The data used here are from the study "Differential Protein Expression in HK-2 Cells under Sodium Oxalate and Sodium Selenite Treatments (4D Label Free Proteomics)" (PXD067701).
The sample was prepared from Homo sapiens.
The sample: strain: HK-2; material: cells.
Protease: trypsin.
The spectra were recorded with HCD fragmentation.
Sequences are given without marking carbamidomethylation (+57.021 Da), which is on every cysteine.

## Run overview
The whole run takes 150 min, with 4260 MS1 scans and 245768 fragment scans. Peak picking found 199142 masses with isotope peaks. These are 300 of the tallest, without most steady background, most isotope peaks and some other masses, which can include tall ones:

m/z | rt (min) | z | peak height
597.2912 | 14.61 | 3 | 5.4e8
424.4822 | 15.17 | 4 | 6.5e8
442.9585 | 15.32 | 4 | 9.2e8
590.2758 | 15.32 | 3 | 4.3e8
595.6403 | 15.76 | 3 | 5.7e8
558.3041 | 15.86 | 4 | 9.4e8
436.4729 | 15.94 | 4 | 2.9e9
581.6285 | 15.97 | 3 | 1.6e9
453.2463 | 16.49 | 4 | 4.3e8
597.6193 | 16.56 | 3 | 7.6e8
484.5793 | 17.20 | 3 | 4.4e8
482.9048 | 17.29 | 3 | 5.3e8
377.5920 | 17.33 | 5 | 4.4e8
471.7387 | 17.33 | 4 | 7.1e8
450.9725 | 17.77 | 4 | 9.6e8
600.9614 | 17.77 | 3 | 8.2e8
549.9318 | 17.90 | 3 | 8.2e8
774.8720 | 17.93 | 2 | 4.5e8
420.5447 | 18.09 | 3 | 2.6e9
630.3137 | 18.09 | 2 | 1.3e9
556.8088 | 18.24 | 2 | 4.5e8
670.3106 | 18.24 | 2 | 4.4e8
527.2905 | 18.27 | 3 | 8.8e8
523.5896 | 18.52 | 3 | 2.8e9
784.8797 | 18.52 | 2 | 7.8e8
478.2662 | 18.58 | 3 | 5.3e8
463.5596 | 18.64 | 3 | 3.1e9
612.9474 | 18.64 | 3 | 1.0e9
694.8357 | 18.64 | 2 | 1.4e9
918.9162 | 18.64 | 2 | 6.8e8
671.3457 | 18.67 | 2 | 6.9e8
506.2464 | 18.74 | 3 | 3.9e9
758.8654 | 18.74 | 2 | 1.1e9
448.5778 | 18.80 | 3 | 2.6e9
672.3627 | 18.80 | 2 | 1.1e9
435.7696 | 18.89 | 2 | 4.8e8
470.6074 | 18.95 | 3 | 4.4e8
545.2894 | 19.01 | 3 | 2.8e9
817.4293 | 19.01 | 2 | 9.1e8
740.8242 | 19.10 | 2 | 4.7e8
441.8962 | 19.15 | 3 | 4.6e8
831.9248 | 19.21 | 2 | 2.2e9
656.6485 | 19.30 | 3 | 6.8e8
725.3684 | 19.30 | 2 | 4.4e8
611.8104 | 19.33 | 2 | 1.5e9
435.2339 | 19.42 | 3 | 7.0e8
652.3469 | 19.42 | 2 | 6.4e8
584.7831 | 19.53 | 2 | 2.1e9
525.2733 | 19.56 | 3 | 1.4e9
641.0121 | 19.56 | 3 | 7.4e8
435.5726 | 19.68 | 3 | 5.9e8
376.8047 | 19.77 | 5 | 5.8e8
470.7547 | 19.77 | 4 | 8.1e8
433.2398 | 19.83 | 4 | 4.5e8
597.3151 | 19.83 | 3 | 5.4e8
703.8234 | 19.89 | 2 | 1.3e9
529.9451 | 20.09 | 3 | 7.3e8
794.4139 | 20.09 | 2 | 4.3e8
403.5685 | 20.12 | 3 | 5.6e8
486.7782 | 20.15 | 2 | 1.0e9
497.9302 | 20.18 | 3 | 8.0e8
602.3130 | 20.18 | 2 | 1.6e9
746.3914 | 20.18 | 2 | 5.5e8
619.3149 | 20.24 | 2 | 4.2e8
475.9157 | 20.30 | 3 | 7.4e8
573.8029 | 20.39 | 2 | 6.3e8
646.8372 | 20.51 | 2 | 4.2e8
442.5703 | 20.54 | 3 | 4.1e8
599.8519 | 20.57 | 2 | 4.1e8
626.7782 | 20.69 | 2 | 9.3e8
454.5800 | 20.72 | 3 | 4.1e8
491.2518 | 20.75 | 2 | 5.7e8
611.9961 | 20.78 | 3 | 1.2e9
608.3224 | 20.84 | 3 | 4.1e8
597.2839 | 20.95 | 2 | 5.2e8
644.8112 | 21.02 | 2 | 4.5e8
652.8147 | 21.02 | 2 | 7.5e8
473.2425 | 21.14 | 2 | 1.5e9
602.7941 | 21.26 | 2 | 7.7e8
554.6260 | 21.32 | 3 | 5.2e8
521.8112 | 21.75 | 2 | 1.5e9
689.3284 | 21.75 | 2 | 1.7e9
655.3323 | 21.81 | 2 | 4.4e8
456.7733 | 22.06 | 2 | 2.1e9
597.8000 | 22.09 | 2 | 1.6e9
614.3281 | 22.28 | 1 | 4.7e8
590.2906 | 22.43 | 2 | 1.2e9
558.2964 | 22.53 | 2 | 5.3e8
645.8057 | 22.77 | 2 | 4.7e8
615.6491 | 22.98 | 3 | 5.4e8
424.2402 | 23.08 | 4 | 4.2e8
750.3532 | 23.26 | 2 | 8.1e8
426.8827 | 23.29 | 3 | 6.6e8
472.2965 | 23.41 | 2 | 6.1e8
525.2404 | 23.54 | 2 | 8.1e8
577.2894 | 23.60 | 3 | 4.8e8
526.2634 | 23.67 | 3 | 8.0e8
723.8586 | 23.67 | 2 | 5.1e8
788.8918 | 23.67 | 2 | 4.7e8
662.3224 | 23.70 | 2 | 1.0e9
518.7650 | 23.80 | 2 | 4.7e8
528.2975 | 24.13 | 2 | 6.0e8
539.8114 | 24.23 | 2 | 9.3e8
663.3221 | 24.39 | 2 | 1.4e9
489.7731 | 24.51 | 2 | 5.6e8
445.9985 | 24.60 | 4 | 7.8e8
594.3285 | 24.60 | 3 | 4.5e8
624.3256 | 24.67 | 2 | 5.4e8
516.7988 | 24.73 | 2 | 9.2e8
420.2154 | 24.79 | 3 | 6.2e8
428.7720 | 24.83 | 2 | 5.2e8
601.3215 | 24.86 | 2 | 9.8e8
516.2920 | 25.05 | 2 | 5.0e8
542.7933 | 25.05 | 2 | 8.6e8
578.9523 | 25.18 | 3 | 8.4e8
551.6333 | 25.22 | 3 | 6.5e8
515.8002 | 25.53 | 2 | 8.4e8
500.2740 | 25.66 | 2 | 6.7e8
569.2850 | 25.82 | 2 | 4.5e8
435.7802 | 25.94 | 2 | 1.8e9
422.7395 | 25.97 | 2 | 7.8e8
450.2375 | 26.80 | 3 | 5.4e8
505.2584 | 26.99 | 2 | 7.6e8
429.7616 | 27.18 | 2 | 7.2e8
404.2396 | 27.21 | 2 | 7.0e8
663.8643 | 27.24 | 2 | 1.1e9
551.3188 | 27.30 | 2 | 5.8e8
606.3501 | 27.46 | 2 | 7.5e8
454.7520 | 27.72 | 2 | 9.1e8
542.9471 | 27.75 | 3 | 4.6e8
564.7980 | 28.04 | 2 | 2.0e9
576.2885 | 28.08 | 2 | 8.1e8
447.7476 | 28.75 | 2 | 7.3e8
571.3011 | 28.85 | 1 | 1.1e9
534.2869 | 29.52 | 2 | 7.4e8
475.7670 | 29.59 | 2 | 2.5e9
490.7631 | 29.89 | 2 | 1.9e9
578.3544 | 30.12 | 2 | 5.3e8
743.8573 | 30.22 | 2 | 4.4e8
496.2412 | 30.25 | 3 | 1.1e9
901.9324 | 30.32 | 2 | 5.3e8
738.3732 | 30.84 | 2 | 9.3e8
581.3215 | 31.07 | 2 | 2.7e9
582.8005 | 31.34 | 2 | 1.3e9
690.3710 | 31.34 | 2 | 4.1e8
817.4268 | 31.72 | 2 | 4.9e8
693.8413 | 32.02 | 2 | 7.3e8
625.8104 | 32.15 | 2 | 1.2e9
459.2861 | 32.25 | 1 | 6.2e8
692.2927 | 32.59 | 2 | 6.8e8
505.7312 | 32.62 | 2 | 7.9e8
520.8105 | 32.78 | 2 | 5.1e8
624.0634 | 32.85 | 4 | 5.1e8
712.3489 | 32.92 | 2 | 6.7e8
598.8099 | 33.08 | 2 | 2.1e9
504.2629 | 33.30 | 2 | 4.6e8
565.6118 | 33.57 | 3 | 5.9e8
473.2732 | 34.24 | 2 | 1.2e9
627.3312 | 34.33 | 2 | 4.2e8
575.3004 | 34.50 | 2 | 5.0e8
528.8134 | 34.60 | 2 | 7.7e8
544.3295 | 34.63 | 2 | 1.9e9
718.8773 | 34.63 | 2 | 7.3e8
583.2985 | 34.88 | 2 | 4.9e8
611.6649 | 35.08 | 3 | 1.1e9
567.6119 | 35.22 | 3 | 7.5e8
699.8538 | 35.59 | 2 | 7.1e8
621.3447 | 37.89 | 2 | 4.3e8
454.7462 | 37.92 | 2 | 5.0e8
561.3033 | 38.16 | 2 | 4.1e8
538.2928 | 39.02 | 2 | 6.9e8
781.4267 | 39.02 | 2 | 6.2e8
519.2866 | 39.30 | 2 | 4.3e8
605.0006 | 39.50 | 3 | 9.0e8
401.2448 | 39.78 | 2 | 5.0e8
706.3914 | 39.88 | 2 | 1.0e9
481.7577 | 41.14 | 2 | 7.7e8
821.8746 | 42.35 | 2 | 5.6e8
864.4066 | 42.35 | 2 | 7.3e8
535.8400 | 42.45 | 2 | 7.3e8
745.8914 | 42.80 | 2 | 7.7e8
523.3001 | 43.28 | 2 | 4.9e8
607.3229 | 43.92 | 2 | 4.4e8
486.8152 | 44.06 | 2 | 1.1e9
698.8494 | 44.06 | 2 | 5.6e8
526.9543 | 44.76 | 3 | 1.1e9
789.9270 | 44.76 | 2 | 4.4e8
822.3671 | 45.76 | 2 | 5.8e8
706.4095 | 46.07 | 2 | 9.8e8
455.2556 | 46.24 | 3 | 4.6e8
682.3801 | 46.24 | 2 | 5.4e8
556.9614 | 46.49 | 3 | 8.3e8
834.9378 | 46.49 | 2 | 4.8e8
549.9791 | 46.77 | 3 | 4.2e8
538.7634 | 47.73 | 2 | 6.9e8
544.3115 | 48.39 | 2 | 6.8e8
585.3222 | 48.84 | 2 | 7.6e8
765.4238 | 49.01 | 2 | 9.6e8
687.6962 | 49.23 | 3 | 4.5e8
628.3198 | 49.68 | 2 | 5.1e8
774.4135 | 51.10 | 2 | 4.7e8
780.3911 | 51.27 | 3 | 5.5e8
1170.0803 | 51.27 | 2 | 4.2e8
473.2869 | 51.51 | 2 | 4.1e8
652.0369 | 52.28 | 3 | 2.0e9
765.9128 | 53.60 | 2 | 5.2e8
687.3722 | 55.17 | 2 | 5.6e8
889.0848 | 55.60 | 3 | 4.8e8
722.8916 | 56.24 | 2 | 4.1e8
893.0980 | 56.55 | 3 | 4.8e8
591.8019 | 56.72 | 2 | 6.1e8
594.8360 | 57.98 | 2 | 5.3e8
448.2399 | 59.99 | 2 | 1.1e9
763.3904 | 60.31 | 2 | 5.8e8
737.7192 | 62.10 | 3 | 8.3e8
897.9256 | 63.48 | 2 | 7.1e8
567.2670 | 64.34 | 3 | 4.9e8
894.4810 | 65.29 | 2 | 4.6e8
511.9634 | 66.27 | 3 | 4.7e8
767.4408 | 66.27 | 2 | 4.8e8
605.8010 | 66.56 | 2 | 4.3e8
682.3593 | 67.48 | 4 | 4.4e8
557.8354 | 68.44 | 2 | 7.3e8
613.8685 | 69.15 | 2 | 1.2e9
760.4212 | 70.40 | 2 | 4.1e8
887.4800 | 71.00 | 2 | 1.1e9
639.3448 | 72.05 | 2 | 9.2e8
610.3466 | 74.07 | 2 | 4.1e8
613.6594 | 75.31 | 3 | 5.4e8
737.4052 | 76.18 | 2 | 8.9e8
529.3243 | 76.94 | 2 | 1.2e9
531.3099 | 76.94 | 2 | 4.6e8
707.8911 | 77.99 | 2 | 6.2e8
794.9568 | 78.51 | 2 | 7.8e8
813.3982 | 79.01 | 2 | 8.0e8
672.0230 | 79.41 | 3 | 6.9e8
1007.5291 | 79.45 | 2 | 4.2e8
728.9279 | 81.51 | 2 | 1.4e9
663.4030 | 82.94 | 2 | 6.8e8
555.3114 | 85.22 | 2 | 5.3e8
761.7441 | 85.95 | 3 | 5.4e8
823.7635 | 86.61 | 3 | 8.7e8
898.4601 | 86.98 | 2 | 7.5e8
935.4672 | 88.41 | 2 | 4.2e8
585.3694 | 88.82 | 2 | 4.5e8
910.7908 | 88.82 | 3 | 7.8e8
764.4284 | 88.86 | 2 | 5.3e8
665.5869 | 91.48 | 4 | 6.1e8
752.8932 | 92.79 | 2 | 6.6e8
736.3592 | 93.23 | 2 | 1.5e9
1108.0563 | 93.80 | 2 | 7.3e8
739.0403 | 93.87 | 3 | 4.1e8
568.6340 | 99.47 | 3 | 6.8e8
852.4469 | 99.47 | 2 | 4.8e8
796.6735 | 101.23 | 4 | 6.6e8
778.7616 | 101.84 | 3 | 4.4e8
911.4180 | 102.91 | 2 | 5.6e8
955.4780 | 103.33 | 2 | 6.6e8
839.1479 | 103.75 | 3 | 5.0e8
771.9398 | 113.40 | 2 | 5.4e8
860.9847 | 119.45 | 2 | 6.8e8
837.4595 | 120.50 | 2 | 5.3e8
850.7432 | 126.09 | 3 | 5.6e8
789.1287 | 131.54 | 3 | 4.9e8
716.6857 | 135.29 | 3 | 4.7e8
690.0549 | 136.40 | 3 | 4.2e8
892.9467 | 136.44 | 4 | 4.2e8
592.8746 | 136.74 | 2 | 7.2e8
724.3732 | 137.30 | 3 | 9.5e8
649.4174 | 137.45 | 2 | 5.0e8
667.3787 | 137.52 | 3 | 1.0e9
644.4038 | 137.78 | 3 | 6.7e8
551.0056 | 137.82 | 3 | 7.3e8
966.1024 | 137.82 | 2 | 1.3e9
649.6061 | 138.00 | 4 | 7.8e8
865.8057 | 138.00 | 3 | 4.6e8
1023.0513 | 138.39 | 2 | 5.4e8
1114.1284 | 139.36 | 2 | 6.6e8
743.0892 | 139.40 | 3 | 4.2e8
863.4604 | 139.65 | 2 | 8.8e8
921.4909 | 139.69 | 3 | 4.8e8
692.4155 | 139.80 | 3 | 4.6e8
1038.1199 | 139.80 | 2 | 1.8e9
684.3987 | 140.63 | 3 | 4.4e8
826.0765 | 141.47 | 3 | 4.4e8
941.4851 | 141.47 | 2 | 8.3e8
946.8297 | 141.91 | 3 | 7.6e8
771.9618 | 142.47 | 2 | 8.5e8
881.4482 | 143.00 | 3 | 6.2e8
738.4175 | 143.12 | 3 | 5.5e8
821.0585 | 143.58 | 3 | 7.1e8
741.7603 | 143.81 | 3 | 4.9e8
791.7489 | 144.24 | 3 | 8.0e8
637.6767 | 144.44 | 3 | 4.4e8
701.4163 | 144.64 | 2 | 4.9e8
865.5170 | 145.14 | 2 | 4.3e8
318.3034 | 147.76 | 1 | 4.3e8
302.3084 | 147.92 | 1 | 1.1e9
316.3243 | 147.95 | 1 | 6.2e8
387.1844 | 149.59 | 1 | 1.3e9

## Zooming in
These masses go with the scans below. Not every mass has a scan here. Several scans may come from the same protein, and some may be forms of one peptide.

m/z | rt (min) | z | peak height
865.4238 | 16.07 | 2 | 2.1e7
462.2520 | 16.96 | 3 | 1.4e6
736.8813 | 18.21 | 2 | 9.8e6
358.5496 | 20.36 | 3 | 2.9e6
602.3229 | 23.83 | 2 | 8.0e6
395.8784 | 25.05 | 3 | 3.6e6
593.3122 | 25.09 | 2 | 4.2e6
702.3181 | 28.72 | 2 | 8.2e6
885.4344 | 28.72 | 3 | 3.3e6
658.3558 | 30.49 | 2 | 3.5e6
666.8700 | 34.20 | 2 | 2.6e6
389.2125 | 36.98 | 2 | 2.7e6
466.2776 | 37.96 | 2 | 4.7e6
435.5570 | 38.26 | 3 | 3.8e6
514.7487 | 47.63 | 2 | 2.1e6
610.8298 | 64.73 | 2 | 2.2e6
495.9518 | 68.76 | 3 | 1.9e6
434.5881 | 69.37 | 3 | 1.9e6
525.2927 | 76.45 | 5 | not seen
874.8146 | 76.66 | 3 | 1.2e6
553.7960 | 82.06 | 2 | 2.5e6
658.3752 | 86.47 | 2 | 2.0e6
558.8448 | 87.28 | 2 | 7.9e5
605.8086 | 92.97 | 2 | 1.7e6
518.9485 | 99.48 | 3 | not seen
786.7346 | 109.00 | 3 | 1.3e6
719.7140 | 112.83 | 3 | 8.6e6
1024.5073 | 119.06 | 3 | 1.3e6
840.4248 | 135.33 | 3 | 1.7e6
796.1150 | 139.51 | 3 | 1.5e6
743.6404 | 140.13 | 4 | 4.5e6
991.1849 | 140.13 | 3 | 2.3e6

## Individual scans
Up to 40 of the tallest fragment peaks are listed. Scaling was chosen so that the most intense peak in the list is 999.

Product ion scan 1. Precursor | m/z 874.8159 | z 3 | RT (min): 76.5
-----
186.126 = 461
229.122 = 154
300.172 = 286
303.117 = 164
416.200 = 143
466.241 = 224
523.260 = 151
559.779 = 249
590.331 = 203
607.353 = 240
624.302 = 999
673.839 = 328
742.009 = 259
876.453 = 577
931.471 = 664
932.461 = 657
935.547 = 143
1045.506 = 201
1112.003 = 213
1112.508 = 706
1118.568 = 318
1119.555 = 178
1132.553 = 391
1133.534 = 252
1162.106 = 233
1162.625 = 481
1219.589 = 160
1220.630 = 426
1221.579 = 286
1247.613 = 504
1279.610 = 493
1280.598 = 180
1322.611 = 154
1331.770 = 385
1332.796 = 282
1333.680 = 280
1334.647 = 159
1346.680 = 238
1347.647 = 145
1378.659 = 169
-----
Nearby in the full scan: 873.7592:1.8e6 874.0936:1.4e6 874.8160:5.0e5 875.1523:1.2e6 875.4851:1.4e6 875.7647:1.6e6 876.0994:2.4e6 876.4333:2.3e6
Fragment assignments: 186.126 -> b2, 300.172 -> b3, 590.331 -> y5-NH3, 607.353 -> y5, 935.547 -> y8, 1162.106 -> y20(2+), 1331.770 -> y12
Top hit: GKNPEDLIWHTPEGISIKPLYSK
Confidence: 0.60
Source protein: Methylmalonyl-CoA mutase, mitochondrial (MMUT, P22033), if the peptide is right

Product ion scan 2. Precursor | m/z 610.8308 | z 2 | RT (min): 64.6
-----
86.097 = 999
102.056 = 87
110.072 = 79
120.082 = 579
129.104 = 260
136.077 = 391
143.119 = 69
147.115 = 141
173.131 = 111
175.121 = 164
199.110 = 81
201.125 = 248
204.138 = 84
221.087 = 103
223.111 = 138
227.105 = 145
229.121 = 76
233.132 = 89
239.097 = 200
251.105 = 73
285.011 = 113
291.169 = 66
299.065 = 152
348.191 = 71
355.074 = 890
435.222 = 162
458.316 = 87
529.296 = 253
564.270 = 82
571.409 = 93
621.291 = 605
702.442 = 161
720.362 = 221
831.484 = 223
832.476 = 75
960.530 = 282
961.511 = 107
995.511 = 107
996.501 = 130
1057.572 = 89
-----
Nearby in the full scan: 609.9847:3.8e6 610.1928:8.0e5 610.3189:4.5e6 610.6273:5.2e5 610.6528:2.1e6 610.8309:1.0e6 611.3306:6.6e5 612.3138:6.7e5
Fragment assignments: 86.097 -> immonium L/I, 102.056 -> immonium E, 136.077 -> immonium Y, 175.121 -> y1, 233.132 -> a2, 458.316 -> y4, 529.296 -> y9(2+), 702.442 -> y6, 831.484 -> y7, 960.530 -> y8
Top hit: YPEEMIVALR
Confidence: 0.99
Source protein: Regulation of nuclear pre-mRNA domain-containing protein 2 (RPRD2, Q5VT52)

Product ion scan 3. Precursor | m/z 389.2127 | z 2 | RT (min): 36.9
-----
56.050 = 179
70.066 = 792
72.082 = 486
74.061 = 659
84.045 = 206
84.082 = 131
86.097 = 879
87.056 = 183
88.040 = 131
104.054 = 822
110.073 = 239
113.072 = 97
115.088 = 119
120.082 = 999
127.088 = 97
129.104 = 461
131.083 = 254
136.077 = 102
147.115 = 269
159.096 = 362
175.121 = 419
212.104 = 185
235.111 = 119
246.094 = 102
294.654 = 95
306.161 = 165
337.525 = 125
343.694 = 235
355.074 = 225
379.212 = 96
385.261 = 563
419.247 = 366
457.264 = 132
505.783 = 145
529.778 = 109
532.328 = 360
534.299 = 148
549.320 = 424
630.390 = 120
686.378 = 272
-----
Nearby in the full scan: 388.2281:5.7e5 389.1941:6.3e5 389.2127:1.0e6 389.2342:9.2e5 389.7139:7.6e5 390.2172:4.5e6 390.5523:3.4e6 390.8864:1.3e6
Fragment assignments: 70.066 -> immonium P, 86.097 -> immonium L/I, 87.056 -> a2, 104.054 -> immonium M, 120.082 -> immonium F, 175.121 -> y1, 246.094 -> b3, 385.261 -> y3, 532.328 -> y4
Top hit: GGMFPLR
Confidence: 0.75
Source protein: Protein ELYS (AHCTF1, Q8WYP5), if the peptide is right

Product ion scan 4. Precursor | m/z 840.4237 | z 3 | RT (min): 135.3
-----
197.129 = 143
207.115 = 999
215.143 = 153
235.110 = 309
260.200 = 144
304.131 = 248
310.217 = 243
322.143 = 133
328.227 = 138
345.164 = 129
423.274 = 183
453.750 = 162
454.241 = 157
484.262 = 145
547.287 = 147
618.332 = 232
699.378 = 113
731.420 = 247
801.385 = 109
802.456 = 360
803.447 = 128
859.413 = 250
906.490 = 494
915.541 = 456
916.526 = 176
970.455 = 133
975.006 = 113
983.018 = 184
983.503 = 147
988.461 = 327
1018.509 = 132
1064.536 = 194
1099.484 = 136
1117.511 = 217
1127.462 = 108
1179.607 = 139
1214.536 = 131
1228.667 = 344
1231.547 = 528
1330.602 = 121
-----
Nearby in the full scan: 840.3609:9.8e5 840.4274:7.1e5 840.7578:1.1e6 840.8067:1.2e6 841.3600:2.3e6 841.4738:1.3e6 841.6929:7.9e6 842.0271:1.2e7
Fragment assignments: 345.164 -> b3, 547.287 -> y5, 618.332 -> y6, 731.420 -> y7, 802.456 -> y8, 915.541 -> y9
Top hit: CLAALTECAASGDGNILALAVDASR
Confidence: 0.60
Source protein: Methylmalonyl-CoA mutase, mitochondrial (MMUT, P22033), if the peptide is right

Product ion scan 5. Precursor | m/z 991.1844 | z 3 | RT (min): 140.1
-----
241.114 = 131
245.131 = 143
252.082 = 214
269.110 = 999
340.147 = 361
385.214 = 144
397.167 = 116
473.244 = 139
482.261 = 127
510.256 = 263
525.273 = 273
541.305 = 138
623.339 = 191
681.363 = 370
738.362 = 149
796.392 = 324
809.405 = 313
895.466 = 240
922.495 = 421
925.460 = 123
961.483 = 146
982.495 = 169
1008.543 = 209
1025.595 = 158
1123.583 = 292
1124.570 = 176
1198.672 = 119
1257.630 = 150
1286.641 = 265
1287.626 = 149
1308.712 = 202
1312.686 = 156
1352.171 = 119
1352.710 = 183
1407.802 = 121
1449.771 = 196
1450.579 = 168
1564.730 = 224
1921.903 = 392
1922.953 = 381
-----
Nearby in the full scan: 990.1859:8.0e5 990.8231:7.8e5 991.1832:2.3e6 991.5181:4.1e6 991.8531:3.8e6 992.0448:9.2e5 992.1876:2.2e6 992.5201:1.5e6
Fragment assignments: 241.114 -> a2, 245.131 -> PF internal, 269.110 -> b2, 340.147 -> b3, 385.214 -> LVDG internal, 397.167 -> b4, 473.244 -> PFLD internal, 482.261 -> a5, 510.256 -> b5, 525.273 -> y4, 623.339 -> b6, 681.363 -> y6, 738.362 -> b7, 796.392 -> y7, 809.405 -> b8, 895.466 -> y8, 922.495 -> b9, 961.483 -> y16(2+), 982.495 -> b17(2+), 1008.543 -> y9, 1123.583 -> y10, 1286.641 -> y11, 1407.802 -> b13, 1564.730 -> y13
Top hit: MHAGLIDAIKPFLDYYDLVDGVSYQK
Confidence: 0.99
Source protein: Torsin-1A (TOR1A, O14656)

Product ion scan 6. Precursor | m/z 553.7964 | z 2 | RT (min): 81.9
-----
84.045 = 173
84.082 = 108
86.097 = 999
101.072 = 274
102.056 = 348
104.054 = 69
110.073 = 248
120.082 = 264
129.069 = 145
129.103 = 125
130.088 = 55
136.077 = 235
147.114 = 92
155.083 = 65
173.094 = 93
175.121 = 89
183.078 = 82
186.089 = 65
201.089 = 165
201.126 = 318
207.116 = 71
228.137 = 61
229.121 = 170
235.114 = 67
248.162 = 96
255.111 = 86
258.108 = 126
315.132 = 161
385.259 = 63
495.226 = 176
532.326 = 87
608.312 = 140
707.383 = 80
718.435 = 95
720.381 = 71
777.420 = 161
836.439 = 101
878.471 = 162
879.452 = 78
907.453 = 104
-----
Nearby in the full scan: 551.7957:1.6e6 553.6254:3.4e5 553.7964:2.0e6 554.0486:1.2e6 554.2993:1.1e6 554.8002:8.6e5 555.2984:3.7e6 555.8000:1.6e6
Fragment assignments: 86.097 -> immonium L/I, 104.054 -> immonium M, 120.082 -> immonium F, 175.121 -> y1, 201.126 -> a2, 229.121 -> b2, 385.259 -> y3, 532.326 -> y4, 720.381 -> y6, 777.420 -> y7, 878.471 -> y8
Top hit: DLTGGMFPLR
Confidence: 0.99
Source protein: Protein ELYS (AHCTF1, Q8WYP5)

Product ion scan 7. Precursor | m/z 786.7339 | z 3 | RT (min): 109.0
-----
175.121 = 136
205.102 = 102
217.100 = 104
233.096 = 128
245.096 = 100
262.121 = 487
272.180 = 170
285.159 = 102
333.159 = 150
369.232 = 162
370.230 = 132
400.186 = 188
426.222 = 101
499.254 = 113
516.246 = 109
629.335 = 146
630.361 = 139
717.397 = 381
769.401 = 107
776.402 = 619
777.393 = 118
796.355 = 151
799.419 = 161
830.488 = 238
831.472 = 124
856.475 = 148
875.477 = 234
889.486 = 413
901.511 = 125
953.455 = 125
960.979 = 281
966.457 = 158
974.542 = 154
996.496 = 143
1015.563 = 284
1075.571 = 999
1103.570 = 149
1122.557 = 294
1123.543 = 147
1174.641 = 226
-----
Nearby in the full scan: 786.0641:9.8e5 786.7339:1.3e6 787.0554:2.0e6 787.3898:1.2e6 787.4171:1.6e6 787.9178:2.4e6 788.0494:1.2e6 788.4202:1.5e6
Fragment assignments: 175.121 -> y1, 285.159 -> b3, 776.402 -> y7, 875.477 -> y8, 974.542 -> y9, 1103.570 -> y10, 1122.557 -> y21(2+)
Top hit: NGLACLACGPQLEVVNSITGER
Confidence: 0.90
Source protein: Protein ELYS (AHCTF1, Q8WYP5)

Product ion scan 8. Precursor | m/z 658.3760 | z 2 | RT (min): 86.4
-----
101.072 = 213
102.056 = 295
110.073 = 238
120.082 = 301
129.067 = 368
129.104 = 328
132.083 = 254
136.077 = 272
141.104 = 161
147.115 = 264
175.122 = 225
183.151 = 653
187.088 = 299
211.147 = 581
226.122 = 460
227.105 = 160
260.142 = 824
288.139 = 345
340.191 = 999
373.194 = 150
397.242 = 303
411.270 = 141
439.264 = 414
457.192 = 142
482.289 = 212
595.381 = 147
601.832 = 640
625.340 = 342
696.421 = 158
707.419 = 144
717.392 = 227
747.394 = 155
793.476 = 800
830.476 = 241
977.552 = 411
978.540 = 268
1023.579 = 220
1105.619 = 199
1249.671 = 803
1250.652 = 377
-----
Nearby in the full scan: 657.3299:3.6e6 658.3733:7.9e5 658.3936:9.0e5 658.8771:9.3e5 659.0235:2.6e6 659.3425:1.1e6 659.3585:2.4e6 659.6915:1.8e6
Fragment assignments: 101.072 -> immonium Q, 102.056 -> immonium E, 120.082 -> immonium F, 129.104 -> y1-H2O, 147.115 -> y1, 183.151 -> a2, 211.147 -> b2, 373.194 -> PQF internal, 601.832 -> y10(2+), 717.392 -> y6, 830.476 -> y7, 977.552 -> y8, 1023.579 -> b9-NH3, 1105.619 -> y9
Top hit: IPQFLQEALEK
Confidence: 0.99
Source protein: General transcription factor 3C polypeptide 4 (GTF3C4, Q9UKN8)

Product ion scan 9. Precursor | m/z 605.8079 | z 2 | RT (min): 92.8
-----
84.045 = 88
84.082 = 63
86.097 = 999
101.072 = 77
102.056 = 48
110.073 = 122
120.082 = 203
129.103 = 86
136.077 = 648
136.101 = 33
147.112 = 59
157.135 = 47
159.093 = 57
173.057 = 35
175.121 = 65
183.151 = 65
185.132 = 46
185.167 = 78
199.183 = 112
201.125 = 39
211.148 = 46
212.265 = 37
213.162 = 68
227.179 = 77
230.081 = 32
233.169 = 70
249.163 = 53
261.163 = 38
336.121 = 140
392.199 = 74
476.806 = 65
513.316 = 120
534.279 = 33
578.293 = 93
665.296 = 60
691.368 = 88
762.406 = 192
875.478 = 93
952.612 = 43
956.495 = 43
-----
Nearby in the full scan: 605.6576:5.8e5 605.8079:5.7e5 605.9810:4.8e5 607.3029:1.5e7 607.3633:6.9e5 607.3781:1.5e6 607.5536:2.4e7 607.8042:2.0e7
Fragment assignments: 84.082 -> immonium K-NH3, 86.097 -> immonium L/I, 129.103 -> y1-H2O, 136.077 -> immonium Y, 147.112 -> y1, 159.093 -> immonium W, 173.057 -> b2, 336.121 -> b3, 392.199 -> y3, 691.368 -> y5, 762.406 -> y6, 875.478 -> y7
Top hit: DGYLALWNMK
Confidence: 0.99
Source protein: Protein ELYS (AHCTF1, Q8WYP5)

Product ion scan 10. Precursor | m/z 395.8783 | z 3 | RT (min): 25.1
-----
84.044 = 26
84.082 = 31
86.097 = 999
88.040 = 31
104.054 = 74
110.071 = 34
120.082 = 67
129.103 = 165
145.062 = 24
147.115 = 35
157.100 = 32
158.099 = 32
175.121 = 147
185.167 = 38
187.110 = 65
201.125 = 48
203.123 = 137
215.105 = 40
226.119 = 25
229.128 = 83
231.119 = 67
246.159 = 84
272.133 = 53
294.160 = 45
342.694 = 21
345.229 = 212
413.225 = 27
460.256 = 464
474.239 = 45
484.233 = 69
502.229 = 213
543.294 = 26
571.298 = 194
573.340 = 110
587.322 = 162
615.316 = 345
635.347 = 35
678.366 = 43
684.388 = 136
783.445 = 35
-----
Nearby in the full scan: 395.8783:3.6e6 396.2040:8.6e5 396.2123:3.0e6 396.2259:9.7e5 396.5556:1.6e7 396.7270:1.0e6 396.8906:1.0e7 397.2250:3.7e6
Fragment assignments: 86.097 -> immonium L/I, 88.040 -> a1, 104.054 -> immonium M, 110.071 -> immonium H, 145.062 -> a2, 175.121 -> y1, 201.125 -> LS internal, 342.694 -> y6(2+), 413.225 -> y3, 474.239 -> a5, 502.229 -> b5, 571.298 -> y5, 587.322 -> a6, 615.316 -> b6, 684.388 -> y6, 783.445 -> y7
Top hit: DGVMVLSATHR
Confidence: 0.95
Source protein: 5'-AMP-activated protein kinase subunit beta-1 (PRKAB1, Q9Y478)

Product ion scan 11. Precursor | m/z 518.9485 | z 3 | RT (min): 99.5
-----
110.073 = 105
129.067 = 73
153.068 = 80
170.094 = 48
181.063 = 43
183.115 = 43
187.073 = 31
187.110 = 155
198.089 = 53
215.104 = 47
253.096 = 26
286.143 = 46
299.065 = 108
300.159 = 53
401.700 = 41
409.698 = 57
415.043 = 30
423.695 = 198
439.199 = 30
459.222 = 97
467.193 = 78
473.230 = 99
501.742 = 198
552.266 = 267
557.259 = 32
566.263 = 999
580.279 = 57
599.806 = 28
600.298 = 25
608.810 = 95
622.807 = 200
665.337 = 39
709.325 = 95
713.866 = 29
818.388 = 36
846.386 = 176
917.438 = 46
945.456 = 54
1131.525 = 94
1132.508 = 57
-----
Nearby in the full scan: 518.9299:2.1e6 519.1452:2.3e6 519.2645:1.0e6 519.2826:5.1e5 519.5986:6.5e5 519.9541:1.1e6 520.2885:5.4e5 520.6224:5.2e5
Fragment assignments: 129.067 -> b2, 599.806 -> y12-H2O(2+), 600.298 -> y12-NH3(2+), 608.810 -> y12(2+), 665.337 -> y13(2+), 713.866 -> y14(2+)
Top hit: GAPLRTGNGSSVPEGR
Confidence: 0.60
Source protein: Isoform 6 of Calcium/calmodulin-dependent protein kinase type II subunit gamma (CAMK2G, Q13555-6) (or a close relative), if the peptide is right

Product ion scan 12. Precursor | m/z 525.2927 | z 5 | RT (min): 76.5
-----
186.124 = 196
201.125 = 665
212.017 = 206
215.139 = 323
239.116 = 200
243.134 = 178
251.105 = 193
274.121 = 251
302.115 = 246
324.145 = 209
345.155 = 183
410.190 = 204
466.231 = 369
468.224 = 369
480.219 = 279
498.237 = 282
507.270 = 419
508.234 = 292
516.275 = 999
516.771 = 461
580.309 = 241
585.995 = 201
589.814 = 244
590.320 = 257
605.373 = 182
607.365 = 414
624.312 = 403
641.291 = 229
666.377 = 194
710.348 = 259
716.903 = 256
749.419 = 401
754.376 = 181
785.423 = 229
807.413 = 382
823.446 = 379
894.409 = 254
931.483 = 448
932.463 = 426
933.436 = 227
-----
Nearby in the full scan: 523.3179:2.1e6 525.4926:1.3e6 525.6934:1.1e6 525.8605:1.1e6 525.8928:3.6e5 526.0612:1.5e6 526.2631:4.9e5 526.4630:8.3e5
Fragment assignments: 186.124 -> b2, 585.995 -> y15(3+), 590.320 -> y5-NH3, 641.291 -> b6, 666.377 -> y12(2+), 716.903 -> y13(2+), 754.376 -> b7, 785.423 -> y14(2+)
Top hit: GKNPEDLIWHTPEGISIKPLYSK
Confidence: 0.90
Source protein: Methylmalonyl-CoA mutase, mitochondrial (MMUT, P22033)

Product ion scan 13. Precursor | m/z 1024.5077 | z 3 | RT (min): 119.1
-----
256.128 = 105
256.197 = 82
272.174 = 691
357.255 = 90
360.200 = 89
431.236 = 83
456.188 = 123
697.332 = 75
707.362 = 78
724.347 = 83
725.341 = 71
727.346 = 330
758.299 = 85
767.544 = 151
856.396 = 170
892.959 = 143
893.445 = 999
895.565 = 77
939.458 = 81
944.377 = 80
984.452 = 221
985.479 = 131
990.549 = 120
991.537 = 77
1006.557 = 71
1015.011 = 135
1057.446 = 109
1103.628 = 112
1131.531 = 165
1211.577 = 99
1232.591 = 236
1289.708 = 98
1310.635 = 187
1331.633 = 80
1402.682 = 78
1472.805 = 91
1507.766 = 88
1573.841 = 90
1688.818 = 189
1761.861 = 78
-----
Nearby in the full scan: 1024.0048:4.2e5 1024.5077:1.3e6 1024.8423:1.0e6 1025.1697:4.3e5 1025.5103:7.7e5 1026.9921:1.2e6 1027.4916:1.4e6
Fragment assignments: 272.174 -> y2, 431.236 -> PVYA internal, 456.188 -> b3, 697.332 -> b5, 727.346 -> y6, 856.396 -> y7, 939.458 -> b7, 984.452 -> y8, 1015.011 -> y18-NH3(2+), 1131.531 -> y20(2+), 1211.577 -> b10, 1232.591 -> y10, 1310.635 -> b11, 1331.633 -> y11, 1402.682 -> y12, 1761.861 -> y15
Top hit: EYYIQLESGQVPVYAVTFQEPENDPR
Confidence: 0.90
Source protein: Protein ELYS (AHCTF1, Q8WYP5)

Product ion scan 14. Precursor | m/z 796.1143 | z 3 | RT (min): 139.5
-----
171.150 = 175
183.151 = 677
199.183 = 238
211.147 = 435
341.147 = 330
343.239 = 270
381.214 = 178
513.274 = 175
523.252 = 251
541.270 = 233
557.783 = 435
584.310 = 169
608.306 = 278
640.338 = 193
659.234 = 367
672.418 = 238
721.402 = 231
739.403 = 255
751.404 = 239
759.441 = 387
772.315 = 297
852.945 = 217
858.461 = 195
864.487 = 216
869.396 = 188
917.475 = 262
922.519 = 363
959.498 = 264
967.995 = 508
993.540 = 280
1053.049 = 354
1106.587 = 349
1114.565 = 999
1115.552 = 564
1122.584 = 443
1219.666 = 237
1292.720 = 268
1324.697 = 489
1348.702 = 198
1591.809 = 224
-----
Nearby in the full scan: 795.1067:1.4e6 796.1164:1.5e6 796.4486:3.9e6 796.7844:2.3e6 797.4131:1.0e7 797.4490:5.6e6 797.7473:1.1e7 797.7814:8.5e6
Fragment assignments: 381.214 -> b7-H2O(2+), 852.945 -> b16(2+), 993.540 -> y17(2+), 1106.587 -> b11, 1348.702 -> b13, 1591.809 -> b15
Top hit: SLSIHQLAAQGELDQLKEHLR
Confidence: 0.30
Source protein: DNA-binding protein RFXANK (RFXANK, O14593), if the peptide is right

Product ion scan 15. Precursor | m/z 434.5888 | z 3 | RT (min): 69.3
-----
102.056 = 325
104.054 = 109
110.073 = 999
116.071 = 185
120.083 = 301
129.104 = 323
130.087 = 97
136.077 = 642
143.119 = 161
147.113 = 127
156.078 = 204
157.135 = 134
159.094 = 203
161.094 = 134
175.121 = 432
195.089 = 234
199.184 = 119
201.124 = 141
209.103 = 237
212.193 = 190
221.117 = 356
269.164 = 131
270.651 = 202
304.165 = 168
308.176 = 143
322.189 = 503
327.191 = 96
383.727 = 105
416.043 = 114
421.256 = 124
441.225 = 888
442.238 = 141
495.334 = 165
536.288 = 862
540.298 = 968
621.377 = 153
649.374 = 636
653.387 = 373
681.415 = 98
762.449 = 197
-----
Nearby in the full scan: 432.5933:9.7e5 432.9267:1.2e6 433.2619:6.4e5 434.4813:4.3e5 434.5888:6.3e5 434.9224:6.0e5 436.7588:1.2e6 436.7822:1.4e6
Fragment assignments: 102.056 -> immonium E, 110.073 -> immonium H, 175.121 -> y1, 195.089 -> b2, 221.117 -> y3(2+), 270.651 -> y4(2+), 304.165 -> y2, 308.176 -> b3, 327.191 -> y5(2+), 383.727 -> y6(2+), 421.256 -> b4, 441.225 -> y3, 536.288 -> b5, 540.298 -> y4, 621.377 -> a6, 649.374 -> b6, 653.387 -> y5, 762.449 -> b7
Top hit: HGILDILVHER
Confidence: 0.99
Source protein: Protein ELYS (AHCTF1, Q8WYP5)

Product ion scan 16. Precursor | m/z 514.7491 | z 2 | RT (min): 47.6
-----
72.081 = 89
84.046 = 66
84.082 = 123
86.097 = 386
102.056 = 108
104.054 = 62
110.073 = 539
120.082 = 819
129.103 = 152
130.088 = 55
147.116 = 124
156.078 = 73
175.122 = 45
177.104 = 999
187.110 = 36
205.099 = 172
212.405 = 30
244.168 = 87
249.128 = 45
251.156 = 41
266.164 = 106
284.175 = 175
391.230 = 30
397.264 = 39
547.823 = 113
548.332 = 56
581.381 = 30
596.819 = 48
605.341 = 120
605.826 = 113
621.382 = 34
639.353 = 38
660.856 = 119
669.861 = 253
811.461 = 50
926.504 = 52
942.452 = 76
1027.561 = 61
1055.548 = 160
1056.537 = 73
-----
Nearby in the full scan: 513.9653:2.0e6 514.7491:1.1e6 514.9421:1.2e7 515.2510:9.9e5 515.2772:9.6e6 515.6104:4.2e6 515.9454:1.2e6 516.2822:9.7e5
Fragment assignments: 84.046 -> immonium E-H2O, 84.082 -> immonium K-NH3, 102.056 -> a1, 104.054 -> immonium M, 120.082 -> immonium F, 129.103 -> y1-H2O, 130.088 -> y1-NH3, 244.168 -> y2, 391.230 -> y3, 639.353 -> y5
Top hit: EEMTFFPK
Confidence: 0.50
Source protein: Torsin-1A (TOR1A, O14656), if the peptide is right

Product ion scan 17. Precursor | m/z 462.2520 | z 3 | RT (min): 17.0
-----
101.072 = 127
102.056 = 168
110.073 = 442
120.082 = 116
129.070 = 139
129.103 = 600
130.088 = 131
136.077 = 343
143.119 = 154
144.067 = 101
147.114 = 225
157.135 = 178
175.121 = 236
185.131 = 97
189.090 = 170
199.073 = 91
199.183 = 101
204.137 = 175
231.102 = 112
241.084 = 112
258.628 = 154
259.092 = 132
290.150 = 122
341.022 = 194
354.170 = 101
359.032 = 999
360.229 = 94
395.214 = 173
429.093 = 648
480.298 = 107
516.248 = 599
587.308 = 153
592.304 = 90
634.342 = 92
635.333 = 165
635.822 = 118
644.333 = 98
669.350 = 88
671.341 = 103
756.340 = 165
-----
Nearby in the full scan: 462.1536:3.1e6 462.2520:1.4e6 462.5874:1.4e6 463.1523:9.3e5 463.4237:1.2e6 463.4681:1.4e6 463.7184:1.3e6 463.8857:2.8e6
Fragment assignments: 102.056 -> immonium E, 175.121 -> y1, 258.628 -> y4(2+), 516.248 -> y4, 644.333 -> y5
Top hit: KGDNLVNKPDER
Confidence: 0.90
Source protein: DNA-binding protein RFXANK (RFXANK, O14593)

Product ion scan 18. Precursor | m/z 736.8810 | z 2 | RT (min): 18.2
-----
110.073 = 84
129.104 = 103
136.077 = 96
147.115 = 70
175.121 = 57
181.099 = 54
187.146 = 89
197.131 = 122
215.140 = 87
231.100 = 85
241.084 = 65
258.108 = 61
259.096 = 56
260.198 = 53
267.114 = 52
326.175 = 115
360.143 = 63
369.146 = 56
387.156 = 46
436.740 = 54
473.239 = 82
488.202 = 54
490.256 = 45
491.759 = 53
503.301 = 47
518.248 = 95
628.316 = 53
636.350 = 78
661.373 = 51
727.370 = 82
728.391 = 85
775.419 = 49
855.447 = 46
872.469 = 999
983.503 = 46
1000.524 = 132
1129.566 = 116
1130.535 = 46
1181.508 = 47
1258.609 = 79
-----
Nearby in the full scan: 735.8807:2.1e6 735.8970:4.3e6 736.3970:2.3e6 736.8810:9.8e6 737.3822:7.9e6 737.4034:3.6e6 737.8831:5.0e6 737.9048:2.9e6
Fragment assignments: 175.121 -> y1, 187.146 -> a2, 197.131 -> b2-H2O, 215.140 -> b2, 231.100 -> TE internal, 241.084 -> EE-H2O internal, 259.096 -> EE internal, 326.175 -> b3-H2O, 360.143 -> TEE internal, 369.146 -> EEQ-H2O internal, 387.156 -> EEQ internal, 436.740 -> y8(2+), 488.202 -> TEEQ internal, 491.759 -> y9-H2O(2+), 503.301 -> y4, 661.373 -> y6, 775.419 -> y7, 855.447 -> y8-NH3, 872.469 -> y8, 983.503 -> y9-NH3, 1000.524 -> y9, 1129.566 -> y10, 1258.609 -> y11
Top hit: ITEEQPNSATNLR
Confidence: 0.99
Source protein: Protein ELYS (AHCTF1, Q8WYP5)

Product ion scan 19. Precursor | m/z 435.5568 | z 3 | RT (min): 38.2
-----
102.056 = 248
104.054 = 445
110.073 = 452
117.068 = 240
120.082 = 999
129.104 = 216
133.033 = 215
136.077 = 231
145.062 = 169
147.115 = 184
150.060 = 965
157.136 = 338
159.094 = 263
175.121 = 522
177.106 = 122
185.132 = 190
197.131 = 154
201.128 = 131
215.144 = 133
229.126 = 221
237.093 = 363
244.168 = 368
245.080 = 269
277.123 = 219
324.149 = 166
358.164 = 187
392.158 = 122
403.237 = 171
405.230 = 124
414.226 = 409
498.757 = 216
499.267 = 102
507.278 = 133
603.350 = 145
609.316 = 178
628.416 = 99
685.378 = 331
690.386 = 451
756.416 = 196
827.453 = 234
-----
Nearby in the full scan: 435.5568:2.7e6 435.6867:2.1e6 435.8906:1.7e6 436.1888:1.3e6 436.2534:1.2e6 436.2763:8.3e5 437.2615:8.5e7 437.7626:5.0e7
Fragment assignments: 110.073 -> immonium H, 117.068 -> a2, 120.082 -> immonium F, 145.062 -> b2, 159.094 -> immonium W, 175.121 -> y1, 201.128 -> SL internal, 324.149 -> WH internal, 403.237 -> y3, 414.226 -> y7(2+), 498.757 -> y8-NH3(2+), 603.350 -> y5, 609.316 -> y10(2+), 690.386 -> y6, 827.453 -> y7
Top hit: SGFWHSSLIDR
Confidence: 0.99
Source protein: Torsin-1A (TOR1A, O14656)

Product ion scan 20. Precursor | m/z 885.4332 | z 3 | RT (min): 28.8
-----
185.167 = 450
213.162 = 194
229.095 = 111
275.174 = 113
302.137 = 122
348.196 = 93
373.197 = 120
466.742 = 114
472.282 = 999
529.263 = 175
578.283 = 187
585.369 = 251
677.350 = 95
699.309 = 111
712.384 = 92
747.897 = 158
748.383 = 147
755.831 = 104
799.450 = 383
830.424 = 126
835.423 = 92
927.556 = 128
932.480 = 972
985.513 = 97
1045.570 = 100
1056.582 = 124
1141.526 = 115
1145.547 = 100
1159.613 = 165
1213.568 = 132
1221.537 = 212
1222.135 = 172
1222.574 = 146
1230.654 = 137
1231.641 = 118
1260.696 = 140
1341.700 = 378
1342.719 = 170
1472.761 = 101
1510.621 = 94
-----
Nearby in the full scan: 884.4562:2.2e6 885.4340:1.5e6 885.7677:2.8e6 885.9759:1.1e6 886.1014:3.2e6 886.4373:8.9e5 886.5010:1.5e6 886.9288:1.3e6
Fragment assignments: 185.167 -> a2, 213.162 -> b2, 275.174 -> y2, 373.197 -> b3, 466.742 -> y9(2+), 578.283 -> y5, 677.350 -> y6, 748.383 -> y7, 835.423 -> y8, 932.480 -> y9, 1045.570 -> y10, 1141.526 -> y22(2+), 1159.613 -> y11, 1221.537 -> y23(2+), 1230.654 -> y12
Top hit: LVCSGENDNHGQIANLPSAVTSDQK
Confidence: 0.90
Source protein: Protein ELYS (AHCTF1, Q8WYP5)

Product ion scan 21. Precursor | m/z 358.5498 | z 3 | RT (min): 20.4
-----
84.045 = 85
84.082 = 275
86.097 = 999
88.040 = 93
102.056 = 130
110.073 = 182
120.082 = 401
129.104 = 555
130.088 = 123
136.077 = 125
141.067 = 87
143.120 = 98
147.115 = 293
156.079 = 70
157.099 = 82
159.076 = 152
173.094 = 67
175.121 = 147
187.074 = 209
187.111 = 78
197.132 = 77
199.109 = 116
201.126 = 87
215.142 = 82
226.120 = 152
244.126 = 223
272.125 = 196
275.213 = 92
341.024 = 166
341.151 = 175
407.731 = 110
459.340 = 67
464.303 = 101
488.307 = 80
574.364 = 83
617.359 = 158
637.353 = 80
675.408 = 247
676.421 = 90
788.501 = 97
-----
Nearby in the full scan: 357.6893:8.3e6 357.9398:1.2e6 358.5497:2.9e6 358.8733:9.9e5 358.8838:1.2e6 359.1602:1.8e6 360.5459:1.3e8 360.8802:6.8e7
Fragment assignments: 84.045 -> immonium E-H2O, 84.082 -> immonium K-NH3, 86.097 -> immonium L/I, 88.040 -> immonium D, 102.056 -> immonium E, 129.104 -> a2, 130.088 -> y1-NH3, 147.115 -> y1, 157.099 -> b2, 275.213 -> y2, 459.340 -> y4, 574.364 -> y5, 675.408 -> y6, 788.501 -> y7
Top hit: VGEITDALKK
Confidence: 0.99
Source protein: Methylmalonyl-CoA mutase, mitochondrial (MMUT, P22033)

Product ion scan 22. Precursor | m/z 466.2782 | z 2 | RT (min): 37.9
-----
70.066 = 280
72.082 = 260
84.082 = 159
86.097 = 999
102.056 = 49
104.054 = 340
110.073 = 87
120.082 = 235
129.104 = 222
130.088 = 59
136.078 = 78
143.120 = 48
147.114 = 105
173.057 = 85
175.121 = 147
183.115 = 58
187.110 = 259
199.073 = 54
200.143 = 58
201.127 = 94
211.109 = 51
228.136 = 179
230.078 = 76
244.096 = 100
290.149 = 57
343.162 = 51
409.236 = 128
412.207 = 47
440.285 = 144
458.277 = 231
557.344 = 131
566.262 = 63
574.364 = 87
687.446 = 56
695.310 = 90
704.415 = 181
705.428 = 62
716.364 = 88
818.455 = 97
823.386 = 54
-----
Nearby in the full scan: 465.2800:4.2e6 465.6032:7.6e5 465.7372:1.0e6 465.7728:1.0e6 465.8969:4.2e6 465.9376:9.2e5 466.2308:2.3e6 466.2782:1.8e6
Fragment assignments: 70.066 -> immonium P, 72.082 -> immonium V, 86.097 -> immonium L/I, 120.082 -> immonium F, 175.121 -> y1, 187.110 -> VS internal, 200.143 -> a2, 211.109 -> b2-NH3, 228.136 -> b2, 458.277 -> y4, 557.344 -> y5, 704.415 -> y6, 818.455 -> y7
Top hit: INFVSPVR
Confidence: 0.99
Source protein: Dipeptidyl peptidase 1 (CTSC, P53634)

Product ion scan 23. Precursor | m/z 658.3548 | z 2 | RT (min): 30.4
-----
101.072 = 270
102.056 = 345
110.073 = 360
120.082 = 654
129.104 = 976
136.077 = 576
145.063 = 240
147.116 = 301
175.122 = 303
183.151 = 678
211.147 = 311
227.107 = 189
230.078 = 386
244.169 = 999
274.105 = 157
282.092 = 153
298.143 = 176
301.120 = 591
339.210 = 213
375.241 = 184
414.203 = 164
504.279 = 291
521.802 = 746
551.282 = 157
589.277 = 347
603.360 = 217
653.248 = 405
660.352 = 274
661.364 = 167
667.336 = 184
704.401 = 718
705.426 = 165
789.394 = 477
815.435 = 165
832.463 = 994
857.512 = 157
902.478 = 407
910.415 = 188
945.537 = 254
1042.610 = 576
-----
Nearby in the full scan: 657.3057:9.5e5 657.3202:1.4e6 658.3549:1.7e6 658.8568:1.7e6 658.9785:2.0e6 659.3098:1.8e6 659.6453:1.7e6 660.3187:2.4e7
Fragment assignments: 101.072 -> immonium Q, 102.056 -> immonium E, 145.063 -> b2, 175.122 -> y1, 274.105 -> b3, 375.241 -> y3, 504.279 -> y4, 521.802 -> y9(2+), 603.360 -> y5, 704.401 -> y6, 815.435 -> y7-NH3, 832.463 -> y7, 945.537 -> y8, 1042.610 -> y9
Top hit: SGEPIQTVESIR
Confidence: 0.99
Source protein: Regulation of nuclear pre-mRNA domain-containing protein 2 (RPRD2, Q5VT52)

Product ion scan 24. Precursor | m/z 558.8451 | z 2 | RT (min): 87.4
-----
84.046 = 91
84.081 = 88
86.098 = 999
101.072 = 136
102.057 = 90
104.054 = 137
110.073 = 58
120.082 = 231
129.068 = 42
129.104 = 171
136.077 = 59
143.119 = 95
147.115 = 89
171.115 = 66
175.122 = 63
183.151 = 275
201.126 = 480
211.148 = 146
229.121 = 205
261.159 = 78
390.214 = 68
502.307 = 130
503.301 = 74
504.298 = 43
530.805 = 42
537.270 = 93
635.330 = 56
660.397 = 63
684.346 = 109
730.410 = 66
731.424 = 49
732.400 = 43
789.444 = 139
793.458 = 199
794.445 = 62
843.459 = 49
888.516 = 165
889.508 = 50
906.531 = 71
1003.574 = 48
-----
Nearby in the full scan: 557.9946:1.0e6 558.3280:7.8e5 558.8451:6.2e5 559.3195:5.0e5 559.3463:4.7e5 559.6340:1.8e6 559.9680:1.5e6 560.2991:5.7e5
Fragment assignments: 84.081 -> immonium K-NH3, 86.098 -> immonium L/I, 120.082 -> immonium F, 129.104 -> y1-H2O, 143.119 -> VA-CO internal, 147.115 -> y1, 171.115 -> VA internal, 183.151 -> a2, 211.148 -> b2, 502.307 -> y9(2+), 793.458 -> y7
Top hit: IPIFTDVALK
Confidence: 0.80
Source protein: General transcription factor 3C polypeptide 4 (GTF3C4, Q9UKN8), if the peptide is right

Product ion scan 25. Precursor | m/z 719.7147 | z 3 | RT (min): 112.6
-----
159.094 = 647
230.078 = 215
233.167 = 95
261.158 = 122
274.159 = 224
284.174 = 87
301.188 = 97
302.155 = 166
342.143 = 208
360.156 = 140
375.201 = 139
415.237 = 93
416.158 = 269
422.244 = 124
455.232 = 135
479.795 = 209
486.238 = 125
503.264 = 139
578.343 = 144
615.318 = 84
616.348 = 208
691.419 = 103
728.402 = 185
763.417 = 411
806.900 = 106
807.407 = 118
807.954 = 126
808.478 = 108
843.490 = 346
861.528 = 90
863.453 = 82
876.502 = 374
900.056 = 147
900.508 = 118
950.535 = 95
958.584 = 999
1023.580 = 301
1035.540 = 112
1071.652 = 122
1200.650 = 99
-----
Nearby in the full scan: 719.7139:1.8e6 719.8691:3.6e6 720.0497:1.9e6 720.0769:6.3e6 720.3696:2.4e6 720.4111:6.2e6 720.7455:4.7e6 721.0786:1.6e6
Fragment assignments: no assignments
Top hit: no reliable match

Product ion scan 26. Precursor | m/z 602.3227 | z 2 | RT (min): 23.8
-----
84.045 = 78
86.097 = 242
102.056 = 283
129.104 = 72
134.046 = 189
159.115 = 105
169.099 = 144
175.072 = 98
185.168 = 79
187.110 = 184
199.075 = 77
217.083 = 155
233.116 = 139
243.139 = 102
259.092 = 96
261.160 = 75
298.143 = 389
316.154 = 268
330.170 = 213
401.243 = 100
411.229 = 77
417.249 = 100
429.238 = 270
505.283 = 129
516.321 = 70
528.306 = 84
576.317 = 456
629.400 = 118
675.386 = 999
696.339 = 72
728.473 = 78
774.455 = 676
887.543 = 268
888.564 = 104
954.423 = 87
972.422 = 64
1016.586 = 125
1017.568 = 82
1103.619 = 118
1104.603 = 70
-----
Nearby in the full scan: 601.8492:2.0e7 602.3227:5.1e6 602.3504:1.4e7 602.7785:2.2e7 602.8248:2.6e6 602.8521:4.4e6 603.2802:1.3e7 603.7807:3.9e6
Fragment assignments: 84.045 -> immonium E-H2O, 86.097 -> immonium L/I, 102.056 -> immonium E, 129.104 -> y1-H2O, 175.072 -> a2, 261.160 -> y2, 417.249 -> y4, 516.321 -> y5, 629.400 -> y6, 728.473 -> y7
Top hit: DSGSEVIVGVNK
Confidence: 0.90
Source protein: Methylmalonyl-CoA mutase, mitochondrial (MMUT, P22033)

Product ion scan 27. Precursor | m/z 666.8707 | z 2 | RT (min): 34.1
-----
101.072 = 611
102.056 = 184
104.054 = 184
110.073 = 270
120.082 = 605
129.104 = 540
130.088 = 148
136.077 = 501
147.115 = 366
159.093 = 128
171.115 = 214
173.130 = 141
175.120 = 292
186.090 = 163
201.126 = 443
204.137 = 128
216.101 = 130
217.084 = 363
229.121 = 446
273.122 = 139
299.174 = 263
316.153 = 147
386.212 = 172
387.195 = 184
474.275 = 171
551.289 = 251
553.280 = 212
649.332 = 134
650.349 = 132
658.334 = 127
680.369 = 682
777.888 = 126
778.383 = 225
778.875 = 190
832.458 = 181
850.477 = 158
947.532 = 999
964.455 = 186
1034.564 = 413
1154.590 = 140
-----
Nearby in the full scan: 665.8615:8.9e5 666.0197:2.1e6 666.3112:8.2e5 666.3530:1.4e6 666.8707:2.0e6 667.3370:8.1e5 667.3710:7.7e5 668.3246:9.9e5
Fragment assignments: 101.072 -> immonium Q, 120.082 -> immonium F, 129.104 -> y1-H2O, 130.088 -> y1-NH3, 147.115 -> y1, 171.115 -> b2, 273.122 -> GQS internal, 299.174 -> b3, 386.212 -> b4, 387.195 -> PSTT internal, 680.369 -> y6, 832.458 -> y8-H2O, 850.477 -> y8, 947.532 -> y9, 1034.564 -> y10
Top hit: IGQSPGLPSTTFK
Confidence: 0.99
Source protein: Regulation of nuclear pre-mRNA domain-containing protein 2 (RPRD2, Q5VT52)

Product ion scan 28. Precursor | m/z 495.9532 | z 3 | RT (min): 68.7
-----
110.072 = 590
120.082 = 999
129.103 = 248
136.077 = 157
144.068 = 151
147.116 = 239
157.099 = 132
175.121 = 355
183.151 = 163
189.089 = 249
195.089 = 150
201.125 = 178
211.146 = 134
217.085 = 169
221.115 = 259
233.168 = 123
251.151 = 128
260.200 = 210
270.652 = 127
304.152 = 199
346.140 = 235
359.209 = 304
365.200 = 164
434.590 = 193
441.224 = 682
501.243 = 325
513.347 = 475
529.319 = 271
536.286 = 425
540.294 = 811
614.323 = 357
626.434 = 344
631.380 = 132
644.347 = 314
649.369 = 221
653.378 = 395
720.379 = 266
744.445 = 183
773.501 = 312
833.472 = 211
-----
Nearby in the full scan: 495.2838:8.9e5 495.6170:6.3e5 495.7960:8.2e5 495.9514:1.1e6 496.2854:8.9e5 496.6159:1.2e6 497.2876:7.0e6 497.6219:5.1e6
Compared with scan 15, this peptide measures about 184.09 Da heavier. Recurring here: that scan's y1, y3, y3(2+), y4, y4(2+) and y5. Moved by the same mass: that scan's b5 to 720.379 (b7 here), b6 to 833.472 (b8 here).
Fragment assignments: 110.072 -> immonium H, 157.099 -> a2, 175.121 -> y1, 221.115 -> y3(2+), 270.652 -> y4(2+), 441.224 -> y3, 540.294 -> y4, 653.378 -> y5, 720.379 -> b7, 833.472 -> b8
Top hit: SPHGILDILVHER
Confidence: 0.65
Source protein: Protein ELYS (AHCTF1, Q8WYP5), if the peptide is right

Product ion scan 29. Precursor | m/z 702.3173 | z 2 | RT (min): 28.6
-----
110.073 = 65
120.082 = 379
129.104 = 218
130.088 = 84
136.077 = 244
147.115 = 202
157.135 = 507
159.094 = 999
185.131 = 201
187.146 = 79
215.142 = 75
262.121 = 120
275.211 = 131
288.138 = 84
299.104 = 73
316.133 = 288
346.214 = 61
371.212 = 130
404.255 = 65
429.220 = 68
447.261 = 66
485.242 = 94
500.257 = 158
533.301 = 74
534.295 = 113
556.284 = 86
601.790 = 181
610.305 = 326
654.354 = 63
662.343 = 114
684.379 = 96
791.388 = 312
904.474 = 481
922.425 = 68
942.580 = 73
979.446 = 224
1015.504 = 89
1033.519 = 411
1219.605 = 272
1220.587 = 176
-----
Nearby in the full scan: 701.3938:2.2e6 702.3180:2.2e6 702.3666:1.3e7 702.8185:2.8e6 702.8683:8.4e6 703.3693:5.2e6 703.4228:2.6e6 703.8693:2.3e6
Fragment assignments: 120.082 -> immonium F, 129.104 -> y1-H2O, 130.088 -> y1-NH3, 136.077 -> immonium Y, 147.115 -> y1, 262.121 -> b3, 922.425 -> y8, 979.446 -> y9
Top hit: GGFYGGCNEALMK
Confidence: 0.80
Source protein: Dipeptidyl peptidase 1 (CTSC, P53634), if the peptide is right

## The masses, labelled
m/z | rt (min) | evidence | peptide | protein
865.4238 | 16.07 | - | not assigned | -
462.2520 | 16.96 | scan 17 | KGDNLVNKPDER | RFXANK
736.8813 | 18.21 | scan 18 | ITEEQPNSATNLR | AHCTF1
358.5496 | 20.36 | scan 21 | VGEITDALKK | MMUT
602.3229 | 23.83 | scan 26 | DSGSEVIVGVNK | MMUT
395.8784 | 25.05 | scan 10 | DGVMVLSATHR | PRKAB1
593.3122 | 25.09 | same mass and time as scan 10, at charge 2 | DGVMVLSATHR | PRKAB1
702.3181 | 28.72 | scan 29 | GGFYGGCNEALMK (uncertain) | CTSC, if the peptide is right
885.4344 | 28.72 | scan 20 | LVCSGENDNHGQIANLPSAVTSDQK | AHCTF1
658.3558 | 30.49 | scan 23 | SGEPIQTVESIR | RPRD2
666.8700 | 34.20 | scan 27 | IGQSPGLPSTTFK | RPRD2
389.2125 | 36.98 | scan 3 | GGMFPLR (uncertain) | AHCTF1, if the peptide is right
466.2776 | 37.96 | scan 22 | INFVSPVR | CTSC
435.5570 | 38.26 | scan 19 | SGFWHSSLIDR | TOR1A
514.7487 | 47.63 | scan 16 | EEMTFFPK (only a guess) | TOR1A, if the peptide is right
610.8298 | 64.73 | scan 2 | YPEEMIVALR | RPRD2
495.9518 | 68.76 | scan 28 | SPHGILDILVHER (uncertain) | AHCTF1, if the peptide is right
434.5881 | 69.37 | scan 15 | HGILDILVHER | AHCTF1
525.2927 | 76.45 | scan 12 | GKNPEDLIWHTPEGISIKPLYSK | MMUT
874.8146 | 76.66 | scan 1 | GKNPEDLIWHTPEGISIKPLYSK (uncertain) | MMUT, if the peptide is right
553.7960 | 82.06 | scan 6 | DLTGGMFPLR | AHCTF1
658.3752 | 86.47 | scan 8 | IPQFLQEALEK | GTF3C4
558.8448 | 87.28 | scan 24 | IPIFTDVALK (uncertain) | GTF3C4, if the peptide is right
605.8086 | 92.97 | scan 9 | DGYLALWNMK | AHCTF1
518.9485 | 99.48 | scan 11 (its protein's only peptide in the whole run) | GAPLRTGNGSSVPEGR (uncertain) | CAMK2G (or a close relative), if the peptide is right (rests on one peptide)
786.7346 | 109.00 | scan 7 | NGLACLACGPQLEVVNSITGER | AHCTF1
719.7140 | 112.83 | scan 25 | not assigned | -
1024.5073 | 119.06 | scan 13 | EYYIQLESGQVPVYAVTFQEPENDPR | AHCTF1
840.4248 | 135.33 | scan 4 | CLAALTECAASGDGNILALAVDASR (uncertain) | MMUT, if the peptide is right
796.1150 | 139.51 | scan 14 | SLSIHQLAAQGELDQLKEHLR (only a guess) | RFXANK, if the peptide is right
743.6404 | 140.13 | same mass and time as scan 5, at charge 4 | MHAGLIDAIKPFLDYYDLVDGVSYQK | TOR1A
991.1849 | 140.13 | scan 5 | MHAGLIDAIKPFLDYYDLVDGVSYQK | TOR1A

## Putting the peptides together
- Scans 2, 23 and 27: 3 peptides of Regulation of nuclear pre-mRNA domain-containing protein 2 (RPRD2, Q5VT52). These scans cover residues 133-142, 611-623 and 1099-1110 of its 1461 residues.
- Scans 5 and 19: 2 peptides of Torsin-1A (TOR1A, O14656). These scans cover residues 175-200 and 250-260 of its 332 residues. Scan 16 may belong here too.
- Scans 6, 7, 9, 13, 15, 18 and 20: 7 peptides of Protein ELYS (AHCTF1, Q8WYP5). These scans cover residues 43-64, 241-250, 255-280, 334-343, 443-453, 569-581 and 1626-1650 of its 2266 residues. Scans 3 and 28 may belong here too.
- Scans 12, 21 and 26: 3 peptides of Methylmalonyl-CoA mutase, mitochondrial (MMUT, P22033). These scans cover residues 53-75, 480-491 and 562-571 of its 750 residues. Scans 1 and 4 may belong here too.